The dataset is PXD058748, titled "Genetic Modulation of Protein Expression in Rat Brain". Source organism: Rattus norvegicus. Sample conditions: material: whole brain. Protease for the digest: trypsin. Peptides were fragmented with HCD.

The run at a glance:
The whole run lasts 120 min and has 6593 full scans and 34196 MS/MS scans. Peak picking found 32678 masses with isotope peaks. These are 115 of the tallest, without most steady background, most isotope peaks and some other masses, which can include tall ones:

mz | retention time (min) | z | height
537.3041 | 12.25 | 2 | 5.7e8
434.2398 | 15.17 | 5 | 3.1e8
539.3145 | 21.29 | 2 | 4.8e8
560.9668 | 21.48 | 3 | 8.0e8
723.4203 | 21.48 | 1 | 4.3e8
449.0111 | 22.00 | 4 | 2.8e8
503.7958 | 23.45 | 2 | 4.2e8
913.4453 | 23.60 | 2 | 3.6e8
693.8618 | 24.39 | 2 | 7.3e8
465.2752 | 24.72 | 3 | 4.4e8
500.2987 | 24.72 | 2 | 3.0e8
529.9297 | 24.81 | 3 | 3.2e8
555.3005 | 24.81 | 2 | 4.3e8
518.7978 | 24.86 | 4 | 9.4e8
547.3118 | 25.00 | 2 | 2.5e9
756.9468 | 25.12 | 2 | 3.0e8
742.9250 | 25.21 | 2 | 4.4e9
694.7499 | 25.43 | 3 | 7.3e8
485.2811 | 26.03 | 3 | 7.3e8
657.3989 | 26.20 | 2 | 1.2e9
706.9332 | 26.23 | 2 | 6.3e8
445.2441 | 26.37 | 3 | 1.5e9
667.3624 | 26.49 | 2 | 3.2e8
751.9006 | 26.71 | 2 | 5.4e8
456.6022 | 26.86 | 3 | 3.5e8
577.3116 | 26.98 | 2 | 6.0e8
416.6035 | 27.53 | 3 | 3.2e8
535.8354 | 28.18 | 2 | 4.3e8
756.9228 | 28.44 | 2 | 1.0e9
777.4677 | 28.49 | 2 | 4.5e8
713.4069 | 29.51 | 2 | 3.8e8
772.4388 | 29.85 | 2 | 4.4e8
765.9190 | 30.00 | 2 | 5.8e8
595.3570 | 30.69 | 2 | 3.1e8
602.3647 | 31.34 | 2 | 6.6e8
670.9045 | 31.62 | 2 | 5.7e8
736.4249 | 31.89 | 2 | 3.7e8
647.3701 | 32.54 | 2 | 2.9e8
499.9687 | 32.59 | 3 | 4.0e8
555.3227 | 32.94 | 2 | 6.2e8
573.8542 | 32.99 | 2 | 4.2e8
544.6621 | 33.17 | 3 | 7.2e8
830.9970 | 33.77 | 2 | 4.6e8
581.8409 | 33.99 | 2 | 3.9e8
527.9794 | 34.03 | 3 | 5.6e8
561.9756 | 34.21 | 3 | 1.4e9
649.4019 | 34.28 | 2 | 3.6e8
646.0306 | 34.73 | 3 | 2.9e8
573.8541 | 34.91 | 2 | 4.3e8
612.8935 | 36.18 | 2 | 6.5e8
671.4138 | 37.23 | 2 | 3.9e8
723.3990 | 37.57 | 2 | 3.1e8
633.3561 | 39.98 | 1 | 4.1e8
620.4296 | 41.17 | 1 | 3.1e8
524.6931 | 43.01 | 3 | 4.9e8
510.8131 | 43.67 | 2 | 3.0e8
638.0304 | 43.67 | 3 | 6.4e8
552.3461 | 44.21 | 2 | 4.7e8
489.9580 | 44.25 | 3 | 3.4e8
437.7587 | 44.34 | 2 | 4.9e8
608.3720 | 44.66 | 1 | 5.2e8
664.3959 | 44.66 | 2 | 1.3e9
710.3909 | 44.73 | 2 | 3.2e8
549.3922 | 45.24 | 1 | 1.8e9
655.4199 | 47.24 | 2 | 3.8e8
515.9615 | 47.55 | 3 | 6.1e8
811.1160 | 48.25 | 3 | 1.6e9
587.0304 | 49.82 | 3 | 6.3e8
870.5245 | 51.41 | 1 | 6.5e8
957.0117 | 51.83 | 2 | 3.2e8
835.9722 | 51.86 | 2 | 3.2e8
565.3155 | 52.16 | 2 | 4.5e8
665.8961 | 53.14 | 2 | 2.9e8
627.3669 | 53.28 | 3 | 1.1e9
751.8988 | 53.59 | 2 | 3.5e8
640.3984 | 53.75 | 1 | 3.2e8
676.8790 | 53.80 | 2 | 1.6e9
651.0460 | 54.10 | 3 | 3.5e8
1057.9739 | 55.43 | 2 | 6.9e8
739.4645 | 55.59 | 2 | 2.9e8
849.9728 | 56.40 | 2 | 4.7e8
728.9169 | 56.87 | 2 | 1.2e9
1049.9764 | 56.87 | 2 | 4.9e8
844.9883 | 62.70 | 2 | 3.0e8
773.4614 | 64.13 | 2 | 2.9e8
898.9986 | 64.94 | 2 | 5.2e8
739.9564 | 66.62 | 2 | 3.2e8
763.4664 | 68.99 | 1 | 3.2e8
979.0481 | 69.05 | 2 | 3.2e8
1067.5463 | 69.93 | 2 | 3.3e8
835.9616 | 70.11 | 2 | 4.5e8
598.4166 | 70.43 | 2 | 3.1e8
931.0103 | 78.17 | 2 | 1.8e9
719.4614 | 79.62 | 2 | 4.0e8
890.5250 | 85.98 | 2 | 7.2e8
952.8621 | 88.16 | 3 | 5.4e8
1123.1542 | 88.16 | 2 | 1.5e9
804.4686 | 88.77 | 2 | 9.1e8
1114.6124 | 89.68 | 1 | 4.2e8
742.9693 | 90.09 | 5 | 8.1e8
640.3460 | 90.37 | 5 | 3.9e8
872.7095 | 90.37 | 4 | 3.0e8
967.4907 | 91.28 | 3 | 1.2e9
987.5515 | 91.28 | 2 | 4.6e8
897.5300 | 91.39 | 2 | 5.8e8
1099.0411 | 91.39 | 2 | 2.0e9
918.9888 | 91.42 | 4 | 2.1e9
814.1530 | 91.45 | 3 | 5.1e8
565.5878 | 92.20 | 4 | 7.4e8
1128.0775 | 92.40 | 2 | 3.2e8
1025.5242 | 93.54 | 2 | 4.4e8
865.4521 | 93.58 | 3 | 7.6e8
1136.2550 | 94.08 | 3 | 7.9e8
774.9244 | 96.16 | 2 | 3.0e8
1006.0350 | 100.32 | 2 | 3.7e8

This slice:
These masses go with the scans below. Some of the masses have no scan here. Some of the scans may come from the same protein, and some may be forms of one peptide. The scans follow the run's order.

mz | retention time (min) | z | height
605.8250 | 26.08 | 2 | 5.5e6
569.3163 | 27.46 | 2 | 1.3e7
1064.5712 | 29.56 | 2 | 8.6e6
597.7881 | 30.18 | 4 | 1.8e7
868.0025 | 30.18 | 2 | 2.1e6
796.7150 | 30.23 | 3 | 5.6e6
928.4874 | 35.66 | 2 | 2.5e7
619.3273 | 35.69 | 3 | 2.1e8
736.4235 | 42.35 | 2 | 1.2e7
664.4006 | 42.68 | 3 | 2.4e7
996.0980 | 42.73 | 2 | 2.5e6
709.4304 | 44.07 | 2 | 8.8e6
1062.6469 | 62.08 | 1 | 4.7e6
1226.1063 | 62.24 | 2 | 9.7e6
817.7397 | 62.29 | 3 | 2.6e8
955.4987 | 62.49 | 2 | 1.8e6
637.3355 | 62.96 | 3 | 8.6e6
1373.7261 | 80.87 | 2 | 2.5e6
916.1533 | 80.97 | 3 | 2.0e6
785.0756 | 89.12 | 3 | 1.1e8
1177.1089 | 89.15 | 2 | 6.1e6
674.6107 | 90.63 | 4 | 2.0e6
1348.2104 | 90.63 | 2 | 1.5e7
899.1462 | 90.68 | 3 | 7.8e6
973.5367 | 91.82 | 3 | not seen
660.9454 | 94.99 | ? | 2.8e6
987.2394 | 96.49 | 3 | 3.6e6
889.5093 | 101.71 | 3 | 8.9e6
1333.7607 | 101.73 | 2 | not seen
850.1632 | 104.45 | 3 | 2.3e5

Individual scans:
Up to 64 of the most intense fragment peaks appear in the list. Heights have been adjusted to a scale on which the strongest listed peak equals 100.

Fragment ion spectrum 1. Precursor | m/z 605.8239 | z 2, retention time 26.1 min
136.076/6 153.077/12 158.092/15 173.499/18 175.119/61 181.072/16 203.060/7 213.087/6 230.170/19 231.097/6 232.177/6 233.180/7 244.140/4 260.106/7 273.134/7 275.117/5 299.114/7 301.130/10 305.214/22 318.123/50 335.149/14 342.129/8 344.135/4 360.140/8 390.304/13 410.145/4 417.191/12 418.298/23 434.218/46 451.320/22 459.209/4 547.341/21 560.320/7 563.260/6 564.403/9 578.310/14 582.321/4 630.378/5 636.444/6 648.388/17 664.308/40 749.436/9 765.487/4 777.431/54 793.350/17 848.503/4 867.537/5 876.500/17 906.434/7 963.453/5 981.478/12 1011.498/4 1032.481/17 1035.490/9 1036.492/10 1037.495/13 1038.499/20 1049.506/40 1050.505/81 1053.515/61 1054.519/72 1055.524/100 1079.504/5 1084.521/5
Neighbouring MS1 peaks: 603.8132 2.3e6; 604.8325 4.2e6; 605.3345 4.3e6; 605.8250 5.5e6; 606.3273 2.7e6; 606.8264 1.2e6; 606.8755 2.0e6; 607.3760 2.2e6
Identified fragments:
- y1-NH3+, 158.092
- y1+, 175.119
- tag ion, 305.214
- y2-NH3+, 318.123
- y2+, 335.149
- internal-ETE-H2O, 342.129
- internal-ETE, 360.140
- a1+, 390.304
- y3-NH3+, 417.191
- b1+, 418.298
- y3+, 434.218
- internal-ETEV, 459.209
- b2+, 547.341
- y4+, 563.260
- b3-H2O+, 630.378
- b3+, 648.388
- y5+, 664.308
- a4+, 749.436
- b4+, 777.431
- y6+, 793.350
- a5+, 848.503
- b5+, 876.500
Putative peptide: [+304.2071]-IETEVC[+57.0215]R
Confidence in the match: near certain
Protein: Centromere/kinetochore protein zw10 homolog (Zw10, Q4V8C2)

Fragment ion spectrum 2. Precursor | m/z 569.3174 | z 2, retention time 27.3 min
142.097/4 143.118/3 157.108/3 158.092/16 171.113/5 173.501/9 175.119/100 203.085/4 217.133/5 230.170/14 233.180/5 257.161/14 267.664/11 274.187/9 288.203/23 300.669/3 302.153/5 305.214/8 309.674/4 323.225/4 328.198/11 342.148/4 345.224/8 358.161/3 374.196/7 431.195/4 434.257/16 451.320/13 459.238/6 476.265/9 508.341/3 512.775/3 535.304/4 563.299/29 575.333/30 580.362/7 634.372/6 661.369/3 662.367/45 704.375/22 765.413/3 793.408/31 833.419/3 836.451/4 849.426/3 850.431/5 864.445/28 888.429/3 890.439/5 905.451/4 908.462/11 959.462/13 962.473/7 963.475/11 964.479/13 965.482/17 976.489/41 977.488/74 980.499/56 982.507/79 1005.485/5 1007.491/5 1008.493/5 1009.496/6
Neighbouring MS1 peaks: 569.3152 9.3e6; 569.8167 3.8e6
Identified fragments:
- internal-AV-CO, 143.118
- y1-H2O+, 157.108
- y1-NH3+, 158.092
- internal-AV, 171.113
- y1+, 175.119
- internal-MA, 203.085
- y2-NH3+, 257.161
- y2+, 274.187
- internal-VMA, 302.153
- tag ion, 305.214
- y3-NH3+, 328.198
- y3+, 345.224
- internal-EVMA, 431.195
- b1+, 434.257
- y4-NH3+, 459.238
- y4+, 476.265
- a2+, 535.304
- b2+, 563.299
- y5+, 575.333
- a3+, 634.372
- b3+, 662.367
- y6+, 704.375
- a4+, 765.413
- b4+, 793.408
- a5+, 836.451
- b5+, 864.445
Putative peptide: [+304.2071]-EEVMAVR
Confidence in the match: near certain
Protein: Ecotropic viral integration site 5-like (Evi5l, A0A0G2K1A4)

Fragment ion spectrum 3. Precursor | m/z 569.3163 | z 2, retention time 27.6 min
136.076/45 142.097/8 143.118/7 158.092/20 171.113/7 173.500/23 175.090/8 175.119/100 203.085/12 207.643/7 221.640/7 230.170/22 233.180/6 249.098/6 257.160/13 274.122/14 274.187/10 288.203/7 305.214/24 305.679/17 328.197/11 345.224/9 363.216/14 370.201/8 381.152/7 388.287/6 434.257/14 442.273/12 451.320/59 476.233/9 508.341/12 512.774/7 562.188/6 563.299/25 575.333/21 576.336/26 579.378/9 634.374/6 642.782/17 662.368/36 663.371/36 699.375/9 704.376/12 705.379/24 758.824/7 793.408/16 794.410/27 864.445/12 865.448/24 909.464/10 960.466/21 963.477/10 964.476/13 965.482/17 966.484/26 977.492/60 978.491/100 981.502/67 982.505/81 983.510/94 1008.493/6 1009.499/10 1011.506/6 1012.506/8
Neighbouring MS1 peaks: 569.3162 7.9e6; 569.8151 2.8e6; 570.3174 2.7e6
Same precursor as scan 2 and at about the same time. Shared peaks include scan 2's b3+, b4+, b5+, y1+, y2+, y3+, y5+ and y6+.
Identified fragments:
- y1-NH3+, 158.092
- y1+, 175.119
- y2-NH3+, 257.160
- y2+, 274.187
- tag ion, 305.214
- y3-NH3+, 328.197
- y3+, 345.224
- b1+, 434.257
- b2+, 563.299
- y5+, 575.333
- a3+, 634.374
- b3+, 662.368
- y6+, 704.376
- b4+, 793.408
- b5+, 864.445
Putative peptide: [+304.2071]-EEVMAVR
Confidence in the match: near certain
Protein: Ecotropic viral integration site 5-like (Evi5l, A0A0G2K1A4)

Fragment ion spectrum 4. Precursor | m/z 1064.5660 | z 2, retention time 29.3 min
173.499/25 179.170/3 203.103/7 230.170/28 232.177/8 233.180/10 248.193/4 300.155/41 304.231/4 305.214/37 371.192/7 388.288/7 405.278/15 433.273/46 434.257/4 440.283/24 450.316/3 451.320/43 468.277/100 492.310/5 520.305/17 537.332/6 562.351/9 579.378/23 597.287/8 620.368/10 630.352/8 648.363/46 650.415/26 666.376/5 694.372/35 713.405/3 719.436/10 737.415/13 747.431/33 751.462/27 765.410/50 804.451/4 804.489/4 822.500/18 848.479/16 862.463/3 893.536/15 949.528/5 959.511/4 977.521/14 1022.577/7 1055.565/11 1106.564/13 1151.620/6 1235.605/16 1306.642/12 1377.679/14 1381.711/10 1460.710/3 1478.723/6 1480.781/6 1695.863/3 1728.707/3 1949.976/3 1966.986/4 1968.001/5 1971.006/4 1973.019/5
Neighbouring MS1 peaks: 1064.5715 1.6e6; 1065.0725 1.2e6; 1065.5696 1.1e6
Identified fragments:
- tag ion, 305.214
- a1+, 405.278
- b1+, 433.273
- y1+, 451.320
- a2+, 492.310
- b2+, 520.305
- y2-NH3+, 562.351
- y2+, 579.378
- a3+, 620.368
- b3-H2O+, 630.352
- b3+, 648.363
- y3+, 650.415
- a4+, 719.436
- b4+, 747.431
- y4+, 751.462
- y5-H2O+, 804.489
- y5+, 822.500
- b5+, 848.479
- y6+, 893.536
- a6+, 949.528
- b6-H2O+, 959.511
- b6+, 977.521
- y7+, 1022.577
- precursor-H2O++, 1055.565
- b7+, 1106.564
- y8+, 1151.620
- b8+, 1235.605
- b9+, 1306.642
- b10+, 1377.679
- y10+, 1381.711
- b11-H2O+, 1460.710
- b11+, 1478.723
- y11+, 1480.781
- y13+, 1695.863
Putative peptide: [+304.2071]-QSQVTEEEAATAQK[+304.2071]
Confidence in the match: very likely
Protein: A-kinase anchor protein 12 (Akap12, Q5QD51)

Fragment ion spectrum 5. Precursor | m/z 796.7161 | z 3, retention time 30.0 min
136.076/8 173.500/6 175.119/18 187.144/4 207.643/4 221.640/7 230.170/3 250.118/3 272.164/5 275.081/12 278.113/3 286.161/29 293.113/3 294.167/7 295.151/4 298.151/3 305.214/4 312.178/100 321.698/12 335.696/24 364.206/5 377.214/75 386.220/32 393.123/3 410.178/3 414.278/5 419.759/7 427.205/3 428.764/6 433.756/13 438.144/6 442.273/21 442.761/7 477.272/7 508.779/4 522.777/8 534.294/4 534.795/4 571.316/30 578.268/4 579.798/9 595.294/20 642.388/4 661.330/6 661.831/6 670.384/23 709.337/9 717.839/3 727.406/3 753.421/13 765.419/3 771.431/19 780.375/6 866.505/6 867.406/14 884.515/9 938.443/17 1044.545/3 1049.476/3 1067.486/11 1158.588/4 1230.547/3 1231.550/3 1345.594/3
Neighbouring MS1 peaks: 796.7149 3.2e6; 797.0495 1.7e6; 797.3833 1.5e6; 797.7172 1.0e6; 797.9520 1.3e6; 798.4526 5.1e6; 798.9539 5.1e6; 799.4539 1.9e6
Identified fragments:
- imm. Y, 136.076
- y1+, 175.119
- b1++, 221.640
- internal-NY-CO, 250.118
- internal-C[+57.0215]N, 275.081
- internal-NY, 278.113
- b2++, 286.161
- internal-YE, 293.113
- y2-H2O+, 294.167
- y2-NH3+, 295.151
- y5++, 298.151
- tag ion, 305.214
- y2+, 312.178
- b3++, 335.696
- b4-H2O++, 377.214
- b4++, 386.220
- y3-NH3+, 410.178
- a1+, 414.278
- y3+, 427.205
- b5-H2O++, 433.756
- internal-C[+57.0215]NY, 438.144
- b1+, 442.273
- b5++, 442.761
- b6++, 522.777
- b2+, 571.316
- y5-NH3+, 578.268
- b7++, 579.798
- y5+, 595.294
- a3+, 642.388
- b8++, 661.330
- b8++ isotope, 661.831
- b3+, 670.384
- y6+, 709.337
- b4-H2O+, 753.421
- b4+, 771.431
- y7+, 780.375
- b5-H2O+, 866.505
- y8+, 867.406
- b5+, 884.515
- y9+, 938.443
- b6+, 1044.545
- y10-H2O+, 1049.476
- y10+, 1067.486
- b7+, 1158.588
- y11+, 1230.547
- y11+ isotope, 1231.550
Putative peptide: [+304.2071]-HEVTIC[+57.0215]NYEASANPADHR
Confidence in the match: near certain
Protein: PITH domain-containing protein 1 (Pithd1, A0A8I6AJ04)

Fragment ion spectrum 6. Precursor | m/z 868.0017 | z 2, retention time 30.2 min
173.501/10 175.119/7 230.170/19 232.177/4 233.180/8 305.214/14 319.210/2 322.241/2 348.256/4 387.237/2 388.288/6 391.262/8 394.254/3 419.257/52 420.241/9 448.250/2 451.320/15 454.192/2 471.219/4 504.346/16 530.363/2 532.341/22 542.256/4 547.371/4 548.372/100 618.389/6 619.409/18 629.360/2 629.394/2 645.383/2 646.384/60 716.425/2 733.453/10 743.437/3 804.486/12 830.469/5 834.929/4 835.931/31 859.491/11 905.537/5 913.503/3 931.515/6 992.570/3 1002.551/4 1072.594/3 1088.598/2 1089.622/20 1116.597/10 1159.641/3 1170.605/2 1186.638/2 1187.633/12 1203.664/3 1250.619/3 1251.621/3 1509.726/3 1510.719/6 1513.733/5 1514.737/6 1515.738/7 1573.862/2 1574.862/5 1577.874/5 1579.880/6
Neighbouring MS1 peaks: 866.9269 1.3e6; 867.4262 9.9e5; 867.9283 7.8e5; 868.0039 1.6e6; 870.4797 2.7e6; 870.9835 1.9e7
Identified fragments:
- tag ion, 305.214
- a1+, 391.262
- b1+, 419.257
- y1+, 451.320
- internal-PSTAN, 471.219
- a2+, 504.346
- y2-H2O+, 530.363
- b2+, 532.341
- internal-PSTANA, 542.256
- y2+, 548.372
- a3+, 618.389
- y3+, 619.409
- b3-NH3+, 629.360
- b3+, 646.384
- y4-NH3+, 716.425
- y4+, 733.453
- b4+, 743.437
- y5+, 804.486
- b5+, 830.469
- precursor-NH3++, 859.491
- y6+, 905.537
- b6-H2O+, 913.503
- b6+, 931.515
- y7+, 992.570
- b7+, 1002.551
- y8-NH3+, 1072.594
- a8+, 1088.598
- y8+, 1089.622
- b8+, 1116.597
- a9+, 1159.641
- b9-NH3+, 1170.605
- y9-NH3+, 1186.638
- b9+, 1187.633
- y9+, 1203.664
Putative peptide: [+304.2071]-NINPSTANAPK[+304.2071]
Confidence in the match: near certain
Protein: Transcriptional coactivator YAP1 (rCG_31649, A6JN48)

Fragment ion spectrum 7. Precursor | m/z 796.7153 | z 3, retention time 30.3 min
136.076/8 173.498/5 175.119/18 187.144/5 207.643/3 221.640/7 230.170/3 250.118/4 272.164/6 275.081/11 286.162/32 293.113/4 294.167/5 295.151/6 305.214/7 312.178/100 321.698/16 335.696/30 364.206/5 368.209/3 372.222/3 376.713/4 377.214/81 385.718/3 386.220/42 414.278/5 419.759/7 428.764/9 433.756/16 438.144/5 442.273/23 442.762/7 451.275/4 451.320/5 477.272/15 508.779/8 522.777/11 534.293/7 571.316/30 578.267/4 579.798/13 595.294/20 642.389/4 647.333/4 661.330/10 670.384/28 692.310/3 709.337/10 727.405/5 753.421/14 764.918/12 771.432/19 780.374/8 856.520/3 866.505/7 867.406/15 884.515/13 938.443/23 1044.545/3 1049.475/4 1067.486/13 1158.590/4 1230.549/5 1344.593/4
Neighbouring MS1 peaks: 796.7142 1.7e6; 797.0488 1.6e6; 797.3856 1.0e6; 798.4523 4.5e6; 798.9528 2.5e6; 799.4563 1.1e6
The same precursor as scan 5 and at about the same time. Shared peaks include that scan's y2+, y5+, y6+, y7+, y8+, y9+, y10+ and y11+.
Identified fragments:
- imm. Y, 136.076
- y1+, 175.119
- b1++, 221.640
- internal-C[+57.0215]N, 275.081
- b2++, 286.162
- internal-YE, 293.113
- y2-H2O+, 294.167
- y2-NH3+, 295.151
- tag ion, 305.214
- y2+, 312.178
- b3++, 335.696
- b4-H2O++, 377.214
- b4++, 386.220
- a1+, 414.278
- b5-H2O++, 433.756
- internal-C[+57.0215]NY, 438.144
- b1+, 442.273
- b5++, 442.762
- b6++, 522.777
- b2+, 571.316
- y5-NH3+, 578.267
- b7++, 579.798
- y5+, 595.294
- a3+, 642.389
- b8++, 661.330
- b3+, 670.384
- y6-NH3+, 692.310
- y6+, 709.337
- b4-H2O+, 753.421
- b4+, 771.432
- y7+, 780.374
- a5+, 856.520
- b5-H2O+, 866.505
- y8+, 867.406
- b5+, 884.515
- y9+, 938.443
- b6+, 1044.545
- y10-H2O+, 1049.475
- y10+, 1067.486
- b7+, 1158.590
- y11+, 1230.549
- y12+, 1344.593
Putative peptide: [+304.2071]-HEVTIC[+57.0215]NYEASANPADHR
Confidence in the match: near certain
Protein: PITH domain-containing protein 1 (Pithd1, A0A8I6AJ04)

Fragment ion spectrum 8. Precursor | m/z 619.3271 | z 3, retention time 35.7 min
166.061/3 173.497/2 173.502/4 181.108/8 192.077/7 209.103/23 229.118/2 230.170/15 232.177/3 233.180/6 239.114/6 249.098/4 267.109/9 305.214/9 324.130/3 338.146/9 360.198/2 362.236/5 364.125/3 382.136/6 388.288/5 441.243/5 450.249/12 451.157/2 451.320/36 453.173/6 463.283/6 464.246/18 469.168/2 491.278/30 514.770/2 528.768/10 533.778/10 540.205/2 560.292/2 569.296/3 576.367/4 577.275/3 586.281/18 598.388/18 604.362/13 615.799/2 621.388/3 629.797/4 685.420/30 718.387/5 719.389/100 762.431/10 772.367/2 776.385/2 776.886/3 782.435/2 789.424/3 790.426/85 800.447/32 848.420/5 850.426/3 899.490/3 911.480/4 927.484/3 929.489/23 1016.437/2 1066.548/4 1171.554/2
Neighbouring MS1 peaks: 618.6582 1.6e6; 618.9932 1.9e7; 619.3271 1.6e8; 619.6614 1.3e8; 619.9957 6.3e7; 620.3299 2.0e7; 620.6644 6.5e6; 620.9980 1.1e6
Identified fragments:
- internal-AH-CO, 181.108
- internal-AH, 209.103
- internal-ID, 229.118
- internal-HE-CO, 239.114
- internal-HE-H2O, 249.098
- internal-HE, 267.109
- tag ion, 305.214
- internal-DAH, 324.130
- internal-AHE, 338.146
- b1+, 362.236
- internal-HED-H2O, 364.125
- internal-HED, 382.136
- y1+, 451.320
- internal-DAHE, 453.173
- a2+, 463.283
- b6++, 464.246
- internal-HEDS, 469.168
- b2+, 491.278
- b7++, 528.768
- y6++, 533.778
- y7-H2O++, 560.292
- y7++, 569.296
- a3+, 576.367
- b8-H2O++, 577.275
- b8++, 586.281
- y2+, 598.388
- b3+, 604.362
- b9++, 629.797
- y3+, 685.420
- b4+, 719.389
- a5+, 762.431
- y4-H2O+, 782.435
- b5+, 790.426
- y4+, 800.447
- a6+, 899.490
- y5-H2O+, 911.480
- b6+, 927.484
- y5+, 929.489
- y6+, 1066.548
- b8+, 1171.554
Putative peptide: [+304.2071]-GEIDAHEDSFK[+304.2071]
Confidence in the match: near certain
Protein: Spectrin alpha chain, non-erythrocytic 1 (Sptan1, P16086)

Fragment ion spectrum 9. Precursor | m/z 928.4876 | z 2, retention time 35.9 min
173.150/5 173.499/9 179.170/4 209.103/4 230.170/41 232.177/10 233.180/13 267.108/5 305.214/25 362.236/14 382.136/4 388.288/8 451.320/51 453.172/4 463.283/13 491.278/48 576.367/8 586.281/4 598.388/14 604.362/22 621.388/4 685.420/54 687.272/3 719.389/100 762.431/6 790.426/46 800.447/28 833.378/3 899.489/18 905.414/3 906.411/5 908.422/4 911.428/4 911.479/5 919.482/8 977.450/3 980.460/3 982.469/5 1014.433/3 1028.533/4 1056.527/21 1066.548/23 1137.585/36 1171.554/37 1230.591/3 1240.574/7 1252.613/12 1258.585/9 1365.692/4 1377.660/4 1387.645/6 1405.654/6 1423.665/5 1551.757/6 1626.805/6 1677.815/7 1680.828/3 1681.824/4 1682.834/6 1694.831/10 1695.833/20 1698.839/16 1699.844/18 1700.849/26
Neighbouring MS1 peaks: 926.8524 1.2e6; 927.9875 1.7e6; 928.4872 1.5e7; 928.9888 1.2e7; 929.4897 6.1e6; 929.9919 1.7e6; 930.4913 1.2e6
The same neutral mass as scan 8, in a different charge state and at about the same time. Recurring here: scan 8's b5+, b8+, b8++, y1+, y2+, y3+, y4+ and y6+.
Identified fragments:
- internal-AH, 209.103
- internal-HE, 267.108
- tag ion, 305.214
- b1+, 362.236
- internal-HED, 382.136
- y1+, 451.320
- internal-DAHE, 453.172
- a2+, 463.283
- b2+, 491.278
- a3+, 576.367
- b8++, 586.281
- y2+, 598.388
- b3+, 604.362
- y3+, 685.420
- b4+, 719.389
- a5+, 762.431
- b5+, 790.426
- y4+, 800.447
- y5-H2O+, 911.479
- precursor-H2O++, 919.482
- a7+, 1028.533
- b7+, 1056.527
- y6+, 1066.548
- y7+, 1137.585
- b8+, 1171.554
- a9+, 1230.591
- b9-H2O+, 1240.574
- y8+, 1252.613
- b9+, 1258.585
- y9+, 1365.692
- a10+, 1377.660
- b10-H2O+, 1387.645
- b10+, 1405.654
Putative peptide: [+304.2071]-GEIDAHEDSFK[+304.2071]
Confidence in the match: near certain
Protein: Spectrin alpha chain, non-erythrocytic 1 (Sptan1, P16086)

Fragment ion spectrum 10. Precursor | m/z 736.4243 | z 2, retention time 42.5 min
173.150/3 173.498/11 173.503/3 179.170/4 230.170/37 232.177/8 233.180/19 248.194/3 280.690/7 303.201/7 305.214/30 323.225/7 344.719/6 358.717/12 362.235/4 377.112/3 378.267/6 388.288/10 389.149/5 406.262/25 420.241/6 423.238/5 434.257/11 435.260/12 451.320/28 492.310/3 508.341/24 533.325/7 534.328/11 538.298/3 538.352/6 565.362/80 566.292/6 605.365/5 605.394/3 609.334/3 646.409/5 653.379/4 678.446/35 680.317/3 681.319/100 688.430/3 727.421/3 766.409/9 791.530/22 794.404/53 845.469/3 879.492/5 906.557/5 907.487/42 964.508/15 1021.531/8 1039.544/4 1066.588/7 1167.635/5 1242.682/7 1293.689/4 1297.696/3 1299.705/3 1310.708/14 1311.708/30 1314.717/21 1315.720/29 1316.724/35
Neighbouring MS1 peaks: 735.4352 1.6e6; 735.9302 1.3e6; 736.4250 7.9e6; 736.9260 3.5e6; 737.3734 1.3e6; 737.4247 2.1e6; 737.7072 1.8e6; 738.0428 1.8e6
Identified fragments:
- tag ion, 305.214
- a1+, 378.267
- internal-C[+57.0215]DI, 389.149
- b1+, 406.262
- y1+, 451.320
- y2+, 508.341
- a2+, 538.298
- y3+, 565.362
- b2+, 566.292
- y4+, 678.446
- b3+, 681.319
- precursor-H2O++, 727.421
- a4+, 766.409
- y5+, 791.530
- b4+, 794.404
- a5+, 879.492
- y6+, 906.557
- b5+, 907.487
- b6+, 964.508
- b7+, 1021.531
- y7+, 1066.588
Putative peptide: [+304.2071]-TC[+57.0215]DIIGGK[+304.2071]
Confidence in the match: near certain
Protein: Integrin beta (Itgb8, A0ABK0L719)

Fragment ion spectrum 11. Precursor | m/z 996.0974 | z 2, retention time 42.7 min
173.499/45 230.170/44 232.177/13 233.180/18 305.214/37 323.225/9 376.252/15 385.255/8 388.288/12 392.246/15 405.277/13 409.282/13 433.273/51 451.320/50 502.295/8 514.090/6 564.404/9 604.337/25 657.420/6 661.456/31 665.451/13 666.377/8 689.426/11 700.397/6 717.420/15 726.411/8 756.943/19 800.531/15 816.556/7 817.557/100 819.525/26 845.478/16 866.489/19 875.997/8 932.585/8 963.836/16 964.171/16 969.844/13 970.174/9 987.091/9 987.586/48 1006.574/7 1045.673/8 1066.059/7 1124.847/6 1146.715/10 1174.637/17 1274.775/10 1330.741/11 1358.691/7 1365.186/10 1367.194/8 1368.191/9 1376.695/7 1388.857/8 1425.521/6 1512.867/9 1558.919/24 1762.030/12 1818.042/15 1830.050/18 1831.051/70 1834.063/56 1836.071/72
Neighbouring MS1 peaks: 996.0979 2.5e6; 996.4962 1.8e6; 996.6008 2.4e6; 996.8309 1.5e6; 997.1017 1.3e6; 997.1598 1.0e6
Identified fragments:
- tag ion, 305.214
- a1+, 405.277
- b1+, 433.273
- y1+, 451.320
- y2+, 564.404
- b3+, 604.337
- y3+, 661.456
- a4+, 689.426
- b4-NH3+, 700.397
- b4+, 717.420
- y4-NH3+, 800.531
- y4+, 817.557
- b5+, 845.478
- y5+, 932.585
- precursor-H2O++, 987.091
- precursor-NH3++, 987.586
- y6+, 1045.673
- y7+, 1146.715
- b8+, 1174.637
- y8+, 1274.775
- b9+, 1330.741
- y11+, 1558.919
Putative peptide: [+304.2071]-QGNIQTLDRPIK[+304.2071]
Confidence in the match: near certain
Protein: Potassium channel tetramerization domain containing 16 (Kctd16, A0ABK0M5I7)

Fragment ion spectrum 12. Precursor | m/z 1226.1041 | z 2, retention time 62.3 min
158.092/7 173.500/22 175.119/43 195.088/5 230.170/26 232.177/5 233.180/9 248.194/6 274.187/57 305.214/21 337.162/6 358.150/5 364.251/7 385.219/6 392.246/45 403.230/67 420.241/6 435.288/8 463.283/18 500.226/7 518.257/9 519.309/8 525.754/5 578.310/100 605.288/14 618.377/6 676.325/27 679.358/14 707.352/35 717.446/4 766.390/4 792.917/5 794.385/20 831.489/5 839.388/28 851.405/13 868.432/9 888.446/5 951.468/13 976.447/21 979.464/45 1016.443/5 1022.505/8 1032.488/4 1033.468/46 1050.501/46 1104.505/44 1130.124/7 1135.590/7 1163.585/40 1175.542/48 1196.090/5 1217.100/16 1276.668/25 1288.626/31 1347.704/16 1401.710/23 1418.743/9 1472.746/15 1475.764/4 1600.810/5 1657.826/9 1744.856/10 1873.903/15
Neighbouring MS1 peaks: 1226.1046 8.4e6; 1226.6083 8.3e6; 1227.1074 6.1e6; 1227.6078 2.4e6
Identified fragments:
- y1-NH3+, 158.092
- y1+, 175.119
- internal-GH, 195.088
- y2+, 274.187
- tag ion, 305.214
- internal-AAGH, 337.162
- internal-GHY, 358.150
- a1+, 364.251
- y3-H2O+, 385.219
- b1+, 392.246
- y3+, 403.230
- a2+, 435.288
- b2+, 463.283
- y4+, 518.257
- b3+, 578.310
- y5+, 605.288
- y6+, 676.325
- a4+, 679.358
- b4+, 707.352
- a5+, 766.390
- b5+, 794.385
- y7+, 839.388
- b6+, 851.405
- b15++, 888.446
- a7+, 951.468
- y8+, 976.447
- b7+, 979.464
- y9-NH3+, 1016.443
- a8+, 1022.505
- b8-H2O+, 1032.488
- y9+, 1033.468
- b8+, 1050.501
- y10+, 1104.505
- a9+, 1135.590
- b9+, 1163.585
- y11+, 1175.542
- precursor-H2O++, 1217.100
- b10+, 1276.668
- y12+, 1288.626
- b11+, 1347.704
- y13+, 1401.710
- b12+, 1418.743
- y14+, 1472.746
- b13+, 1475.764
- y15+, 1600.810
- y16+, 1657.826
- y17+, 1744.856
- y18+, 1873.903
Putative peptide: [+304.2071]-SADESGQALLAAGHYASDEVR
Confidence in the match: near certain
Protein: Spectrin alpha chain, non-erythrocytic 1 (Sptan1, P16086)

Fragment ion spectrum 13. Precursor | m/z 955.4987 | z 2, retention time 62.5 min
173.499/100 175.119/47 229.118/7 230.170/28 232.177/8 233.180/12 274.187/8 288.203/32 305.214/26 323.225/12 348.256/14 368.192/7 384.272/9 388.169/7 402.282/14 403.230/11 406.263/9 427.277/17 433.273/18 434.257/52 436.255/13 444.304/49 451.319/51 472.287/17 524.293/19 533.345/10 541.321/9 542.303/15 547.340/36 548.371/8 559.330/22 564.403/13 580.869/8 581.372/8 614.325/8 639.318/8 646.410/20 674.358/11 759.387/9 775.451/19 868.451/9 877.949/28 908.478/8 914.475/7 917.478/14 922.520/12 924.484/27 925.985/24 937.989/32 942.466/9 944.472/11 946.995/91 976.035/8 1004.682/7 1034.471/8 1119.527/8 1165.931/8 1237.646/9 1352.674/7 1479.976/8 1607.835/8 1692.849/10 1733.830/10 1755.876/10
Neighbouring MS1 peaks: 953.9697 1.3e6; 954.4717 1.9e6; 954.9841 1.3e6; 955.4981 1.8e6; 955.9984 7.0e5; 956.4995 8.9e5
Identified fragments:
- y1+, 175.119
- y2+, 288.203
- tag ion, 305.214
- a1+, 406.263
- y3-NH3+, 427.277
- b1+, 434.257
- y3+, 444.304
- y4-H2O+, 541.321
- y4-NH3+, 542.303
- b2+, 547.340
- y4+, 559.330
- b3+, 646.410
- y5+, 674.358
- b4+, 775.451
- b12++, 868.451
- b5+, 922.520
- precursor-NH3++, 946.995
Putative peptide: [+304.2071]-ELVEFAQDDDRLR
Confidence in the match: near certain
Protein: Clathrin interactor 1 (Clint1, A0A0G2JW94)

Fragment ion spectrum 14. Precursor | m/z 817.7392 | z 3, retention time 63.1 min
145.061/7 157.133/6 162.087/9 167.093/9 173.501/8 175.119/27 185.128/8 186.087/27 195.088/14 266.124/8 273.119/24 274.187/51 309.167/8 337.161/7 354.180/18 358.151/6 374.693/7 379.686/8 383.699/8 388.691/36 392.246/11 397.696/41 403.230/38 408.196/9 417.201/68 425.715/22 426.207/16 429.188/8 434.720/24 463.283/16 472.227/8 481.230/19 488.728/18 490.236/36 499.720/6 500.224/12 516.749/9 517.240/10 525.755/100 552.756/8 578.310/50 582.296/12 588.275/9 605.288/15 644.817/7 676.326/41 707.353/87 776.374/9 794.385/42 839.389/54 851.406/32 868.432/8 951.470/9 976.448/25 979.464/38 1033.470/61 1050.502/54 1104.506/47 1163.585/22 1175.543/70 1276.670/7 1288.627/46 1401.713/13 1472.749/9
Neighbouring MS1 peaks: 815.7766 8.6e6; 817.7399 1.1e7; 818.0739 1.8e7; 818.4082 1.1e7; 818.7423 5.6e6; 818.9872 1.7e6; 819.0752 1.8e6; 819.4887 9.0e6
The same neutral mass as scan 12, in a different charge state. Recurring here: scan 12's y7+, y8+, y9+, y10+, y11+, y12+, y13+ and y14+.
Identified fragments:
- internal-SG, 145.061
- internal-AL-CO, 157.133
- internal-GH-CO, 167.093
- y1+, 175.119
- internal-AL, 185.128
- internal-GQ, 186.087
- internal-GH, 195.088
- internal-AGH, 266.124
- internal-SGQ, 273.119
- y2+, 274.187
- internal-AAGH, 337.161
- internal-GHY, 358.151
- b1+, 392.246
- y3+, 403.230
- internal-AGHY, 429.188
- b2+, 463.283
- y8++, 488.728
- y9++, 517.240
- y10++, 552.756
- b3+, 578.310
- y11++, 588.275
- y5+, 605.288
- y12++, 644.817
- y6+, 676.326
- b4+, 707.353
- b5-H2O+, 776.374
- b5+, 794.385
- y7+, 839.389
- b6+, 851.406
- a7+, 951.470
- y8+, 976.448
- b7+, 979.464
- y9+, 1033.470
- b8+, 1050.502
- y10+, 1104.506
- b9+, 1163.585
- y11+, 1175.543
- b10+, 1276.670
- y12+, 1288.627
- y13+, 1401.713
- y14+, 1472.749
Putative peptide: [+304.2071]-SADESGQALLAAGHYASDEVR
Confidence in the match: near certain
Protein: Spectrin alpha chain, non-erythrocytic 1 (Sptan1, P16086)

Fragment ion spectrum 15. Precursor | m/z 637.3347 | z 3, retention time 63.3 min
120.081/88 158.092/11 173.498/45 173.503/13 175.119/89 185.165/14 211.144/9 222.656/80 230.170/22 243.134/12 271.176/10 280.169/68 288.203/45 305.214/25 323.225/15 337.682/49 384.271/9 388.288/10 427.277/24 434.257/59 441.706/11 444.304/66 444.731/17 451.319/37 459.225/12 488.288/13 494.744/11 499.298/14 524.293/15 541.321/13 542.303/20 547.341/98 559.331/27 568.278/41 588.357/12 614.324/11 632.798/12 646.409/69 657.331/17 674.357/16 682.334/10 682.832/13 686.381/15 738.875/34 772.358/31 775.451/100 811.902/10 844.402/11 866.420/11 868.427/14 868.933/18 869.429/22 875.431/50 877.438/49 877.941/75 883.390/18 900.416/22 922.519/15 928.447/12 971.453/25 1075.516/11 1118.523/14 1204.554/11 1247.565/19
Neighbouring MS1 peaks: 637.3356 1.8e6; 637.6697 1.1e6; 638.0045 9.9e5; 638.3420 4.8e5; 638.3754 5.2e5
Same neutral mass as scan 13, in a different charge state. The peaks in common include that scan's b3+, b4+, b5+, y1+, y2+, y3+, y4+ and y5+.
Identified fragments:
- imm. F, 120.081
- y1-NH3+, 158.092
- y1+, 175.119
- y3++, 222.656
- y2-NH3+, 271.176
- y4++, 280.169
- y2+, 288.203
- tag ion, 305.214
- y5++, 337.682
- y3-NH3+, 427.277
- b1+, 434.257
- y3+, 444.304
- y7++, 459.225
- y8++, 494.744
- y4-H2O+, 541.321
- y4-NH3+, 542.303
- b2+, 547.341
- y4+, 559.331
- y9++, 568.278
- y10++, 632.798
- b3+, 646.409
- y5-NH3+, 657.331
- y5+, 674.357
- y11++, 682.334
- y11++ isotope, 682.832
- y12++, 738.875
- y6-NH3+, 772.358
- b4+, 775.451
- b11++, 811.902
- y7-NH3+, 900.416
- b5+, 922.519
- y8-NH3+, 971.453
- y9-NH3+, 1118.523
- y10-NH3+, 1247.565
Putative peptide: [+304.2071]-ELVEFAQDDDRLR
Confidence in the match: near certain
Protein: Clathrin interactor 1 (Clint1, A0A0G2JW94)

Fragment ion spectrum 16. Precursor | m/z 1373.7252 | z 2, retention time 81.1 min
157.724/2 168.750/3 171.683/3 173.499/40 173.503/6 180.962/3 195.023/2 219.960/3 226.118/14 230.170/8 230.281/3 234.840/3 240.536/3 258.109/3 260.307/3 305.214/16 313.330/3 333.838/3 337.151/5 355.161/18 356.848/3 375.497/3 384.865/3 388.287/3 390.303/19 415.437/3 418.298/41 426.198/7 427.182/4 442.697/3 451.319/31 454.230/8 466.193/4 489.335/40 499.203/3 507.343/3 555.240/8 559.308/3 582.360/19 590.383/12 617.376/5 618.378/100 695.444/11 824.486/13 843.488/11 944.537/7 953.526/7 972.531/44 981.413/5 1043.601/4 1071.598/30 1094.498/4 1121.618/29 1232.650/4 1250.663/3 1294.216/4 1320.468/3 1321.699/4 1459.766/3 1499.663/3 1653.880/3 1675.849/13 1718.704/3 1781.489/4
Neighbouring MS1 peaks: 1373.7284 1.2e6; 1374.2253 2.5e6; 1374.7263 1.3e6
Identified fragments:
- internal-PQ, 226.118
- internal-QE, 258.109
- tag ion, 305.214
- internal-EPQ-H2O, 337.151
- internal-EPQ, 355.161
- a1+, 390.303
- b1+, 418.298
- internal-AEPQ, 426.198
- internal-EAEP, 427.182
- y1+, 451.319
- internal-PQEV, 454.230
- b2+, 489.335
- internal-PQEAE, 555.240
- y2+, 582.360
- a3+, 590.383
- b3+, 618.378
- y3+, 695.444
- y4+, 824.486
- b5+, 843.488
- a6+, 944.537
- y5+, 953.526
- b6+, 972.531
- a7+, 1043.601
- b7+, 1071.598
- y7+, 1121.618
- y8-H2O+, 1232.650
- y8+, 1250.663
- y9+, 1321.699
- y12+, 1675.849
Putative peptide: [+304.2071]-LAEPQEVPQEAEPAEELMK[+304.2071]
Confidence in the match: near certain
Protein: A-kinase anchor protein 12 (Akap12, Q5QD51)

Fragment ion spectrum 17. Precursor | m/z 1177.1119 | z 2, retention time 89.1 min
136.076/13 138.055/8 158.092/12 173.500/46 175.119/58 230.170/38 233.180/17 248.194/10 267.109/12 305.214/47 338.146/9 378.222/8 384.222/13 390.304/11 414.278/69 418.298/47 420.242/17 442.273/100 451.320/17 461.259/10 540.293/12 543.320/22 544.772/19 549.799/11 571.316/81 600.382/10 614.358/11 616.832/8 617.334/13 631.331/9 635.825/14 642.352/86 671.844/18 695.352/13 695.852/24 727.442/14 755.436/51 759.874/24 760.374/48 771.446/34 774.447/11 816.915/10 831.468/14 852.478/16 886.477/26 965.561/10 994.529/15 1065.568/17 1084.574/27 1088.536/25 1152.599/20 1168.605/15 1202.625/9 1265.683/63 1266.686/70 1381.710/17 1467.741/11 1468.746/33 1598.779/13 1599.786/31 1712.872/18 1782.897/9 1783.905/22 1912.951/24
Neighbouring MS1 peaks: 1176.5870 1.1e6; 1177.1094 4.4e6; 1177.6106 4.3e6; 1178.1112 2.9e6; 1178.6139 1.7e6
Identified fragments:
- imm. Y, 136.076
- y1-NH3+, 158.092
- y1+, 175.119
- tag ion, 305.214
- a1+, 414.278
- b1+, 442.273
- a2+, 543.320
- b2+, 571.316
- y5+, 600.382
- a3+, 614.358
- b9-H2O++, 635.825
- b3+, 642.352
- a4+, 727.442
- b4+, 755.436
- y7+, 774.447
- y8+, 831.468
- b5+, 886.477
- y9+, 994.529
- y10+, 1065.568
- b7+, 1088.536
- y11+, 1152.599
- precursor-NH3++, 1168.605
- y12+, 1265.683
- y12+ isotope, 1266.686
- y14+, 1467.741
- y15+, 1598.779
- y17+, 1782.897
Putative peptide: [+304.2071]-HEALMSDLSAYGSSIQALR
Confidence in the match: near certain
Protein: Spectrin alpha chain, non-erythrocytic 1 (Sptan1, P16086)

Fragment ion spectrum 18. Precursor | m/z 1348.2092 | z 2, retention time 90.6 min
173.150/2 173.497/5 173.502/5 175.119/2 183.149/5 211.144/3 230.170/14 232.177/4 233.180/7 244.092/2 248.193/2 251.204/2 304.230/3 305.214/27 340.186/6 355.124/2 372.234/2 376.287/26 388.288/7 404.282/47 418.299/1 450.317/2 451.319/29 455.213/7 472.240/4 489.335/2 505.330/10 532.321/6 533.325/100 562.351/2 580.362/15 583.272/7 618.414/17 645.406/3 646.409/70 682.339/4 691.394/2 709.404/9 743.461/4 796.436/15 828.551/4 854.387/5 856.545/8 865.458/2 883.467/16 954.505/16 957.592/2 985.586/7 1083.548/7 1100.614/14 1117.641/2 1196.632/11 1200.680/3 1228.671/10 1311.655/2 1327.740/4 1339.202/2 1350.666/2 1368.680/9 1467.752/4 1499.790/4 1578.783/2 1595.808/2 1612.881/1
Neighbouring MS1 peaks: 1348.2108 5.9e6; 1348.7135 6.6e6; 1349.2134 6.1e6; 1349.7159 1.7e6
Identified fragments:
- internal-LP-CO, 183.149
- internal-LP, 211.144
- internal-DQ, 244.092
- tag ion, 305.214
- internal-ELP, 340.186
- a1+, 376.287
- b1+, 404.282
- y1+, 451.319
- internal-PLED, 455.213
- a2+, 505.330
- b2+, 533.325
- y2-H2O+, 562.351
- y2+, 580.362
- internal-PLEDQ, 583.272
- a3+, 618.414
- b3+, 646.409
- internal-PLEDQV, 682.339
- y3-H2O+, 691.394
- y3+, 709.404
- b4+, 743.461
- y4+, 796.436
- a5+, 828.551
- b5+, 856.545
- y5-H2O+, 865.458
- y5+, 883.467
- y6+, 954.505
- a6+, 957.592
- b6+, 985.586
- y7+, 1083.548
- b7+, 1100.614
- y8+, 1196.632
- a8+, 1200.680
- b8+, 1228.671
- y9+, 1311.655
- b9+, 1327.740
- precursor-H2O++, 1339.202
- y10-H2O+, 1350.666
- y10+, 1368.680
- y11+, 1467.752
- b11+, 1499.790
- y12-NH3+, 1578.783
- y12+, 1595.808
- b12+, 1612.881
Putative peptide: [+304.2071]-VELPLEDQVGDLEASSEEK[+304.2071]
Confidence in the match: near certain
Protein: A-kinase anchor protein 12 (Akap12, Q5QD51)

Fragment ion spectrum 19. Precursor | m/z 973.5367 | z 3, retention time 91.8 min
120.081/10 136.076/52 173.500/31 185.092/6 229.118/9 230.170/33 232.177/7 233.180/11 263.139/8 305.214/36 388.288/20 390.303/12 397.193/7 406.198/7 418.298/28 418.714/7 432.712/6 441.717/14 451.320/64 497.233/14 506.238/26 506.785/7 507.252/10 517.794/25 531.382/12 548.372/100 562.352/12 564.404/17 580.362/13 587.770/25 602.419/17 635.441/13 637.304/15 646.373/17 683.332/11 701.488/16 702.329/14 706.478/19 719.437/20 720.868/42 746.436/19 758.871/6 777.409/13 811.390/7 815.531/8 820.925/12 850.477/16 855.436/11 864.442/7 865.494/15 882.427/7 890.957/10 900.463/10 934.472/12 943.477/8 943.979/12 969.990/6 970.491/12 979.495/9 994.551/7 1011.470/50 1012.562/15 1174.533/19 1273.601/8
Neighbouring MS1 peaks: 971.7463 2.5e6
Identified fragments:
- tag ion, 305.214
- a1+, 390.303
- b1+, 418.298
- y1+, 451.320
- b2+, 531.382
- y2+, 564.404
- b3+, 602.419
- y3+, 635.441
- b4+, 701.488
- y4+, 706.478
- b5+, 815.531
Putative peptide: [+304.2071]-ILAVNSVGLEDVM[+15.9949]HEDAVAALK[+304.2071]
Confidence in the match: very likely
Protein: Disks large homolog 4 (Dlg4, P31016)

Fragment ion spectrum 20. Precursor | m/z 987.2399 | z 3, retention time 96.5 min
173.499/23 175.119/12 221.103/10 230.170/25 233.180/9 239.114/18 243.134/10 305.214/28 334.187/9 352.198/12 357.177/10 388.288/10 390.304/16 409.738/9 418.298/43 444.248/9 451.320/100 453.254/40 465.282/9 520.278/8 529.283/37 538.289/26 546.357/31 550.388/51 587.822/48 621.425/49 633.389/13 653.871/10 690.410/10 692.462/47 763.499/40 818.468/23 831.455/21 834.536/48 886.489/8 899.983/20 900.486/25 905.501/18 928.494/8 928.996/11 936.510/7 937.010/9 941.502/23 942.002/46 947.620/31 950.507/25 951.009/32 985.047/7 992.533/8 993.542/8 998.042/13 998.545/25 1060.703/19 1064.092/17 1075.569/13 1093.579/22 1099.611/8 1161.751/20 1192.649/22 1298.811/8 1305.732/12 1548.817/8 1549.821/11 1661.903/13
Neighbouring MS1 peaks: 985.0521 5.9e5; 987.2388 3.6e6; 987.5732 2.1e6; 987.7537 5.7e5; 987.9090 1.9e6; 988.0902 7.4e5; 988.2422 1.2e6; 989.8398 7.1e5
Identified fragments:
- internal-HT-H2O, 221.103
- internal-HT, 239.114
- internal-IE, 243.134
- tag ion, 305.214
- internal-IHT-H2O, 334.187
- internal-IHT, 352.198
- internal-IEN, 357.177
- a1+, 390.304
- b1+, 418.298
- y1+, 451.320
- internal-IHTI, 465.282
- b2+, 546.357
- y2+, 550.388
- y3+, 621.425
- b3+, 633.389
- b4+, 690.410
- y4+, 692.462
- y5+, 763.499
- b5+, 818.468
- y6+, 834.536
- b14++, 899.983
- b14++ isotope, 900.486
- b6+, 905.501
- b15-H2O++, 941.502
- b15-NH3++, 942.002
- y7+, 947.620
- b15++, 950.507
- b15++ isotope, 951.009
- b7+, 992.533
- b7+ isotope, 993.542
- b16-H2O++, 998.042
- b16-NH3++, 998.545
- y8+, 1060.703
- b8-H2O+, 1075.569
- b8+, 1093.579
- y9+, 1161.751
- b9+, 1192.649
- y10+, 1298.811
- b10+, 1305.732
- b12+, 1548.817
- b12+ isotope, 1549.821
- b13+, 1661.903
Putative peptide: [+304.2071]-IQSGQSSTVIENIHTIIAAAAVK[+304.2071]
Confidence in the match: near certain
Protein: ubiquitinyl hydrolase 1 (Usp24, A0A8I6A2B7)

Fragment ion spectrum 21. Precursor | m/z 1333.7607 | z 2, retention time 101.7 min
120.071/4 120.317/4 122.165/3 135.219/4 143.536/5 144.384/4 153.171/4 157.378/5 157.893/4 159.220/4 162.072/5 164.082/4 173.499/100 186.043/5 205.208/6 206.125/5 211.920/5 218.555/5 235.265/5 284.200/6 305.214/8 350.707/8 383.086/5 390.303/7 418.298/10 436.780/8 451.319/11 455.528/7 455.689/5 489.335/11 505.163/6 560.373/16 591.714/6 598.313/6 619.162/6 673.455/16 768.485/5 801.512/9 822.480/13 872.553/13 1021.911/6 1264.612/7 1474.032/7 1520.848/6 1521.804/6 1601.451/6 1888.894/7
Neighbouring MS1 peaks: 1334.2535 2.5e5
Identified fragments:
- tag ion, 305.214
- a1+, 390.303
- b1+, 418.298
- y1+, 451.319
- b2+, 489.335
- b3+, 560.373
- b4+, 673.455
- b5+, 801.512
- y4+, 822.480
- b6+, 872.553
Putative peptide: [+304.2071]-IAALQAFADQLIAVDHYAK[+304.2071]
Confidence in the match: very likely
Protein: Spectrin alpha chain, non-erythrocytic 1 (Sptan1, P16086)

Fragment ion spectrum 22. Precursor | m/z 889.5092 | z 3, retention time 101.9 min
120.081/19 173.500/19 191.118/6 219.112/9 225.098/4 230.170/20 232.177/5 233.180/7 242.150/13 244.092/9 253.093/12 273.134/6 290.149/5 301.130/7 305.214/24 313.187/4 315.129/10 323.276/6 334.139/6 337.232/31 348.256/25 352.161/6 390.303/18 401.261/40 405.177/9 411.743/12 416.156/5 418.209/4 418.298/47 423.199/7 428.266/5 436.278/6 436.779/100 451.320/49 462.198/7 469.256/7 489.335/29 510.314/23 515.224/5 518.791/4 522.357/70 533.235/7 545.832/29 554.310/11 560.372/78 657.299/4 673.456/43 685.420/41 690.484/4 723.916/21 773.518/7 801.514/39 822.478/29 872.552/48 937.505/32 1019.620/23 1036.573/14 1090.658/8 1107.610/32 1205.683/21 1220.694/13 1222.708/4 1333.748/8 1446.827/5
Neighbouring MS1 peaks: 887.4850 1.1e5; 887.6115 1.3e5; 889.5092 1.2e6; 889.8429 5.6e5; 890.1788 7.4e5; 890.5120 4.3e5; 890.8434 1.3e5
Same neutral mass as scan 21, at another charge and at about the same time. Shared peaks include scan 21's b1+, b2+, b3+, b4+, b5+, b6+, y1+ and y4+.
Identified fragments:
- imm. F, 120.081
- internal-AF-CO, 191.118
- internal-AF, 219.112
- internal-DH-CO, 225.098
- internal-LQ, 242.150
- internal-DQ, 244.092
- internal-DH, 253.093
- internal-HY-CO, 273.134
- internal-AFA, 290.149
- internal-HY, 301.130
- tag ion, 305.214
- internal-ALQ, 313.187
- internal-ADQ, 315.129
- internal-FAD, 334.139
- internal-VDH, 352.161
- a1+, 390.303
- internal-AFAD, 405.177
- y4++, 411.743
- internal-DHY, 416.156
- internal-QAFA, 418.209
- b1+, 418.298
- internal-AVDH, 423.199
- y1+, 451.320
- internal-FADQ, 462.198
- y5++, 469.256
- b2+, 489.335
- internal-VDHY, 515.224
- y6++, 518.791
- y2+, 522.357
- y7++, 554.310
- b3+, 560.372
- b4+, 673.456
- y3+, 685.420
- a5+, 773.518
- b5+, 801.514
- y4+, 822.478
- b6+, 872.552
- y5+, 937.505
- b7+, 1019.620
- y6+, 1036.573
- b8+, 1090.658
- y7+, 1107.610
- b9+, 1205.683
- y8+, 1220.694
- b10+, 1333.748
- b11+, 1446.827
Putative peptide: [+304.2071]-IAALQAFADQLIAVDHYAK[+304.2071]
Confidence in the match: near certain
Protein: Spectrin alpha chain, non-erythrocytic 1 (Sptan1, P16086)

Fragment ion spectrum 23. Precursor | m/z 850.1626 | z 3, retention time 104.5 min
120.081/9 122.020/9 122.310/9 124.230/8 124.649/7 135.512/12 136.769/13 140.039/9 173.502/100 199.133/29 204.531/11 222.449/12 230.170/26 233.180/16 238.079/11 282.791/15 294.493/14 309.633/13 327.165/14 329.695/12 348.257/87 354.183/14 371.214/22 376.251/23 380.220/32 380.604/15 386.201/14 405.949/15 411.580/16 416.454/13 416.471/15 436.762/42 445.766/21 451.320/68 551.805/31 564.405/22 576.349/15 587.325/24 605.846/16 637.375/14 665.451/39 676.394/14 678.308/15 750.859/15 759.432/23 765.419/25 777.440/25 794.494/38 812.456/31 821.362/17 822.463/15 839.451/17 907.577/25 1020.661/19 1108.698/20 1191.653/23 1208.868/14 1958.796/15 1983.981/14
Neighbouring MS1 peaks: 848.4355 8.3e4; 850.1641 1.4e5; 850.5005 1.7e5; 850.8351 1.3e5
Identified fragments:
- a1+, 348.257
- b1+, 376.251
- y1+, 451.320
- y2+, 564.405
- y3+, 665.451
- b4+, 676.394
- b5-H2O+, 759.432
- b5+, 777.440
- y4+, 794.494
- b13-H2O++, 812.456
- y5+, 907.577
- y6+, 1020.661
- b9+, 1191.653
Putative peptide: [+304.2071]-AAQTTIETAIHSLIETLK[+304.2071]
Confidence in the match: near certain
Protein: FRY like transcription coactivator (Fryl, D3ZQY4)

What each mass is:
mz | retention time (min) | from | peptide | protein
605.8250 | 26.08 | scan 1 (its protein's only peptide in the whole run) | [+304.2071]-IETEVC[+57.0215]R | Zw10 (rests on one peptide)
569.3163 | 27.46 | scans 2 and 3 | [+304.2071]-EEVMAVR | Evi5l
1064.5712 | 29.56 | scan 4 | [+304.2071]-QSQVTEEEAATAQK[+304.2071] | Akap12
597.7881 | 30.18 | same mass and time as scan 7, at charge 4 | [+304.2071]-HEVTIC[+57.0215]NYEASANPADHR | Pithd1
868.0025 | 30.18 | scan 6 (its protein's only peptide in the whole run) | [+304.2071]-NINPSTANAPK[+304.2071] | Transcriptional coactivator YAP1 (A6JN48) (rests on one peptide)
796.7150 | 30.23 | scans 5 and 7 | [+304.2071]-HEVTIC[+57.0215]NYEASANPADHR | Pithd1
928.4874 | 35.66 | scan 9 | [+304.2071]-GEIDAHEDSFK[+304.2071] | Sptan1
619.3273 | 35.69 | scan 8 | [+304.2071]-GEIDAHEDSFK[+304.2071] | Sptan1
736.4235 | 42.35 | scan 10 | [+304.2071]-TC[+57.0215]DIIGGK[+304.2071] | Itgb8
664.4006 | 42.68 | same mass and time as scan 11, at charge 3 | [+304.2071]-QGNIQTLDRPIK[+304.2071] | Kctd16
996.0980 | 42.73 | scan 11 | [+304.2071]-QGNIQTLDRPIK[+304.2071] | Kctd16
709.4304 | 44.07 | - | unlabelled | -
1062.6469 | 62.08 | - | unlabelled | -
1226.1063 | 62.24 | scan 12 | [+304.2071]-SADESGQALLAAGHYASDEVR | Sptan1
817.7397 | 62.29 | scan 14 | [+304.2071]-SADESGQALLAAGHYASDEVR | Sptan1
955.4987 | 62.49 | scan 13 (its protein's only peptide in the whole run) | [+304.2071]-ELVEFAQDDDRLR | Clint1 (rests on one peptide)
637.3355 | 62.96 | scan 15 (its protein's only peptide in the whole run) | [+304.2071]-ELVEFAQDDDRLR | Clint1 (rests on one peptide)
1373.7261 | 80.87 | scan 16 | [+304.2071]-LAEPQEVPQEAEPAEELMK[+304.2071] | Akap12
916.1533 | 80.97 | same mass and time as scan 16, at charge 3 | [+304.2071]-LAEPQEVPQEAEPAEELMK[+304.2071] | Akap12
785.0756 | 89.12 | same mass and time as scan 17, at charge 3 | [+304.2071]-HEALMSDLSAYGSSIQALR | Sptan1
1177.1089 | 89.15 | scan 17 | [+304.2071]-HEALMSDLSAYGSSIQALR | Sptan1
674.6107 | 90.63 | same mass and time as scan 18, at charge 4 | [+304.2071]-VELPLEDQVGDLEASSEEK[+304.2071] | Akap12
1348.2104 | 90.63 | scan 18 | [+304.2071]-VELPLEDQVGDLEASSEEK[+304.2071] | Akap12
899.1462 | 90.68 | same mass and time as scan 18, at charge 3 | [+304.2071]-VELPLEDQVGDLEASSEEK[+304.2071] | Akap12
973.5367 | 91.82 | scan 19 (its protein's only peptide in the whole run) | [+304.2071]-ILAVNSVGLEDVM[+15.9949]HEDAVAALK[+304.2071] | Dlg4 (rests on one peptide)
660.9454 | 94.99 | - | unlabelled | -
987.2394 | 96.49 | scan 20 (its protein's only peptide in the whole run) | [+304.2071]-IQSGQSSTVIENIHTIIAAAAVK[+304.2071] | Usp24 (rests on one peptide)
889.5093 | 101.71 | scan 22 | [+304.2071]-IAALQAFADQLIAVDHYAK[+304.2071] | Sptan1
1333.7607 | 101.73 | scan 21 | [+304.2071]-IAALQAFADQLIAVDHYAK[+304.2071] | Sptan1
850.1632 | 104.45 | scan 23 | [+304.2071]-AAQTTIETAIHSLIETLK[+304.2071] | Fryl

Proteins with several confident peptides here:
- Scans 4, 16 and 18: 3 peptides of A-kinase anchor protein 12 (Akap12, Q5QD51). These scans cover residues 356-374, 433-451 and 1173-1186 of its 1687 residues.
- Scans 8, 9, 12, 14, 17, 21 and 22: 4 peptides of Spectrin alpha chain, non-erythrocytic 1 (Sptan1, P16086). These scans cover residues 408-439, 932-950 and 1501-1519 of its 2472 residues.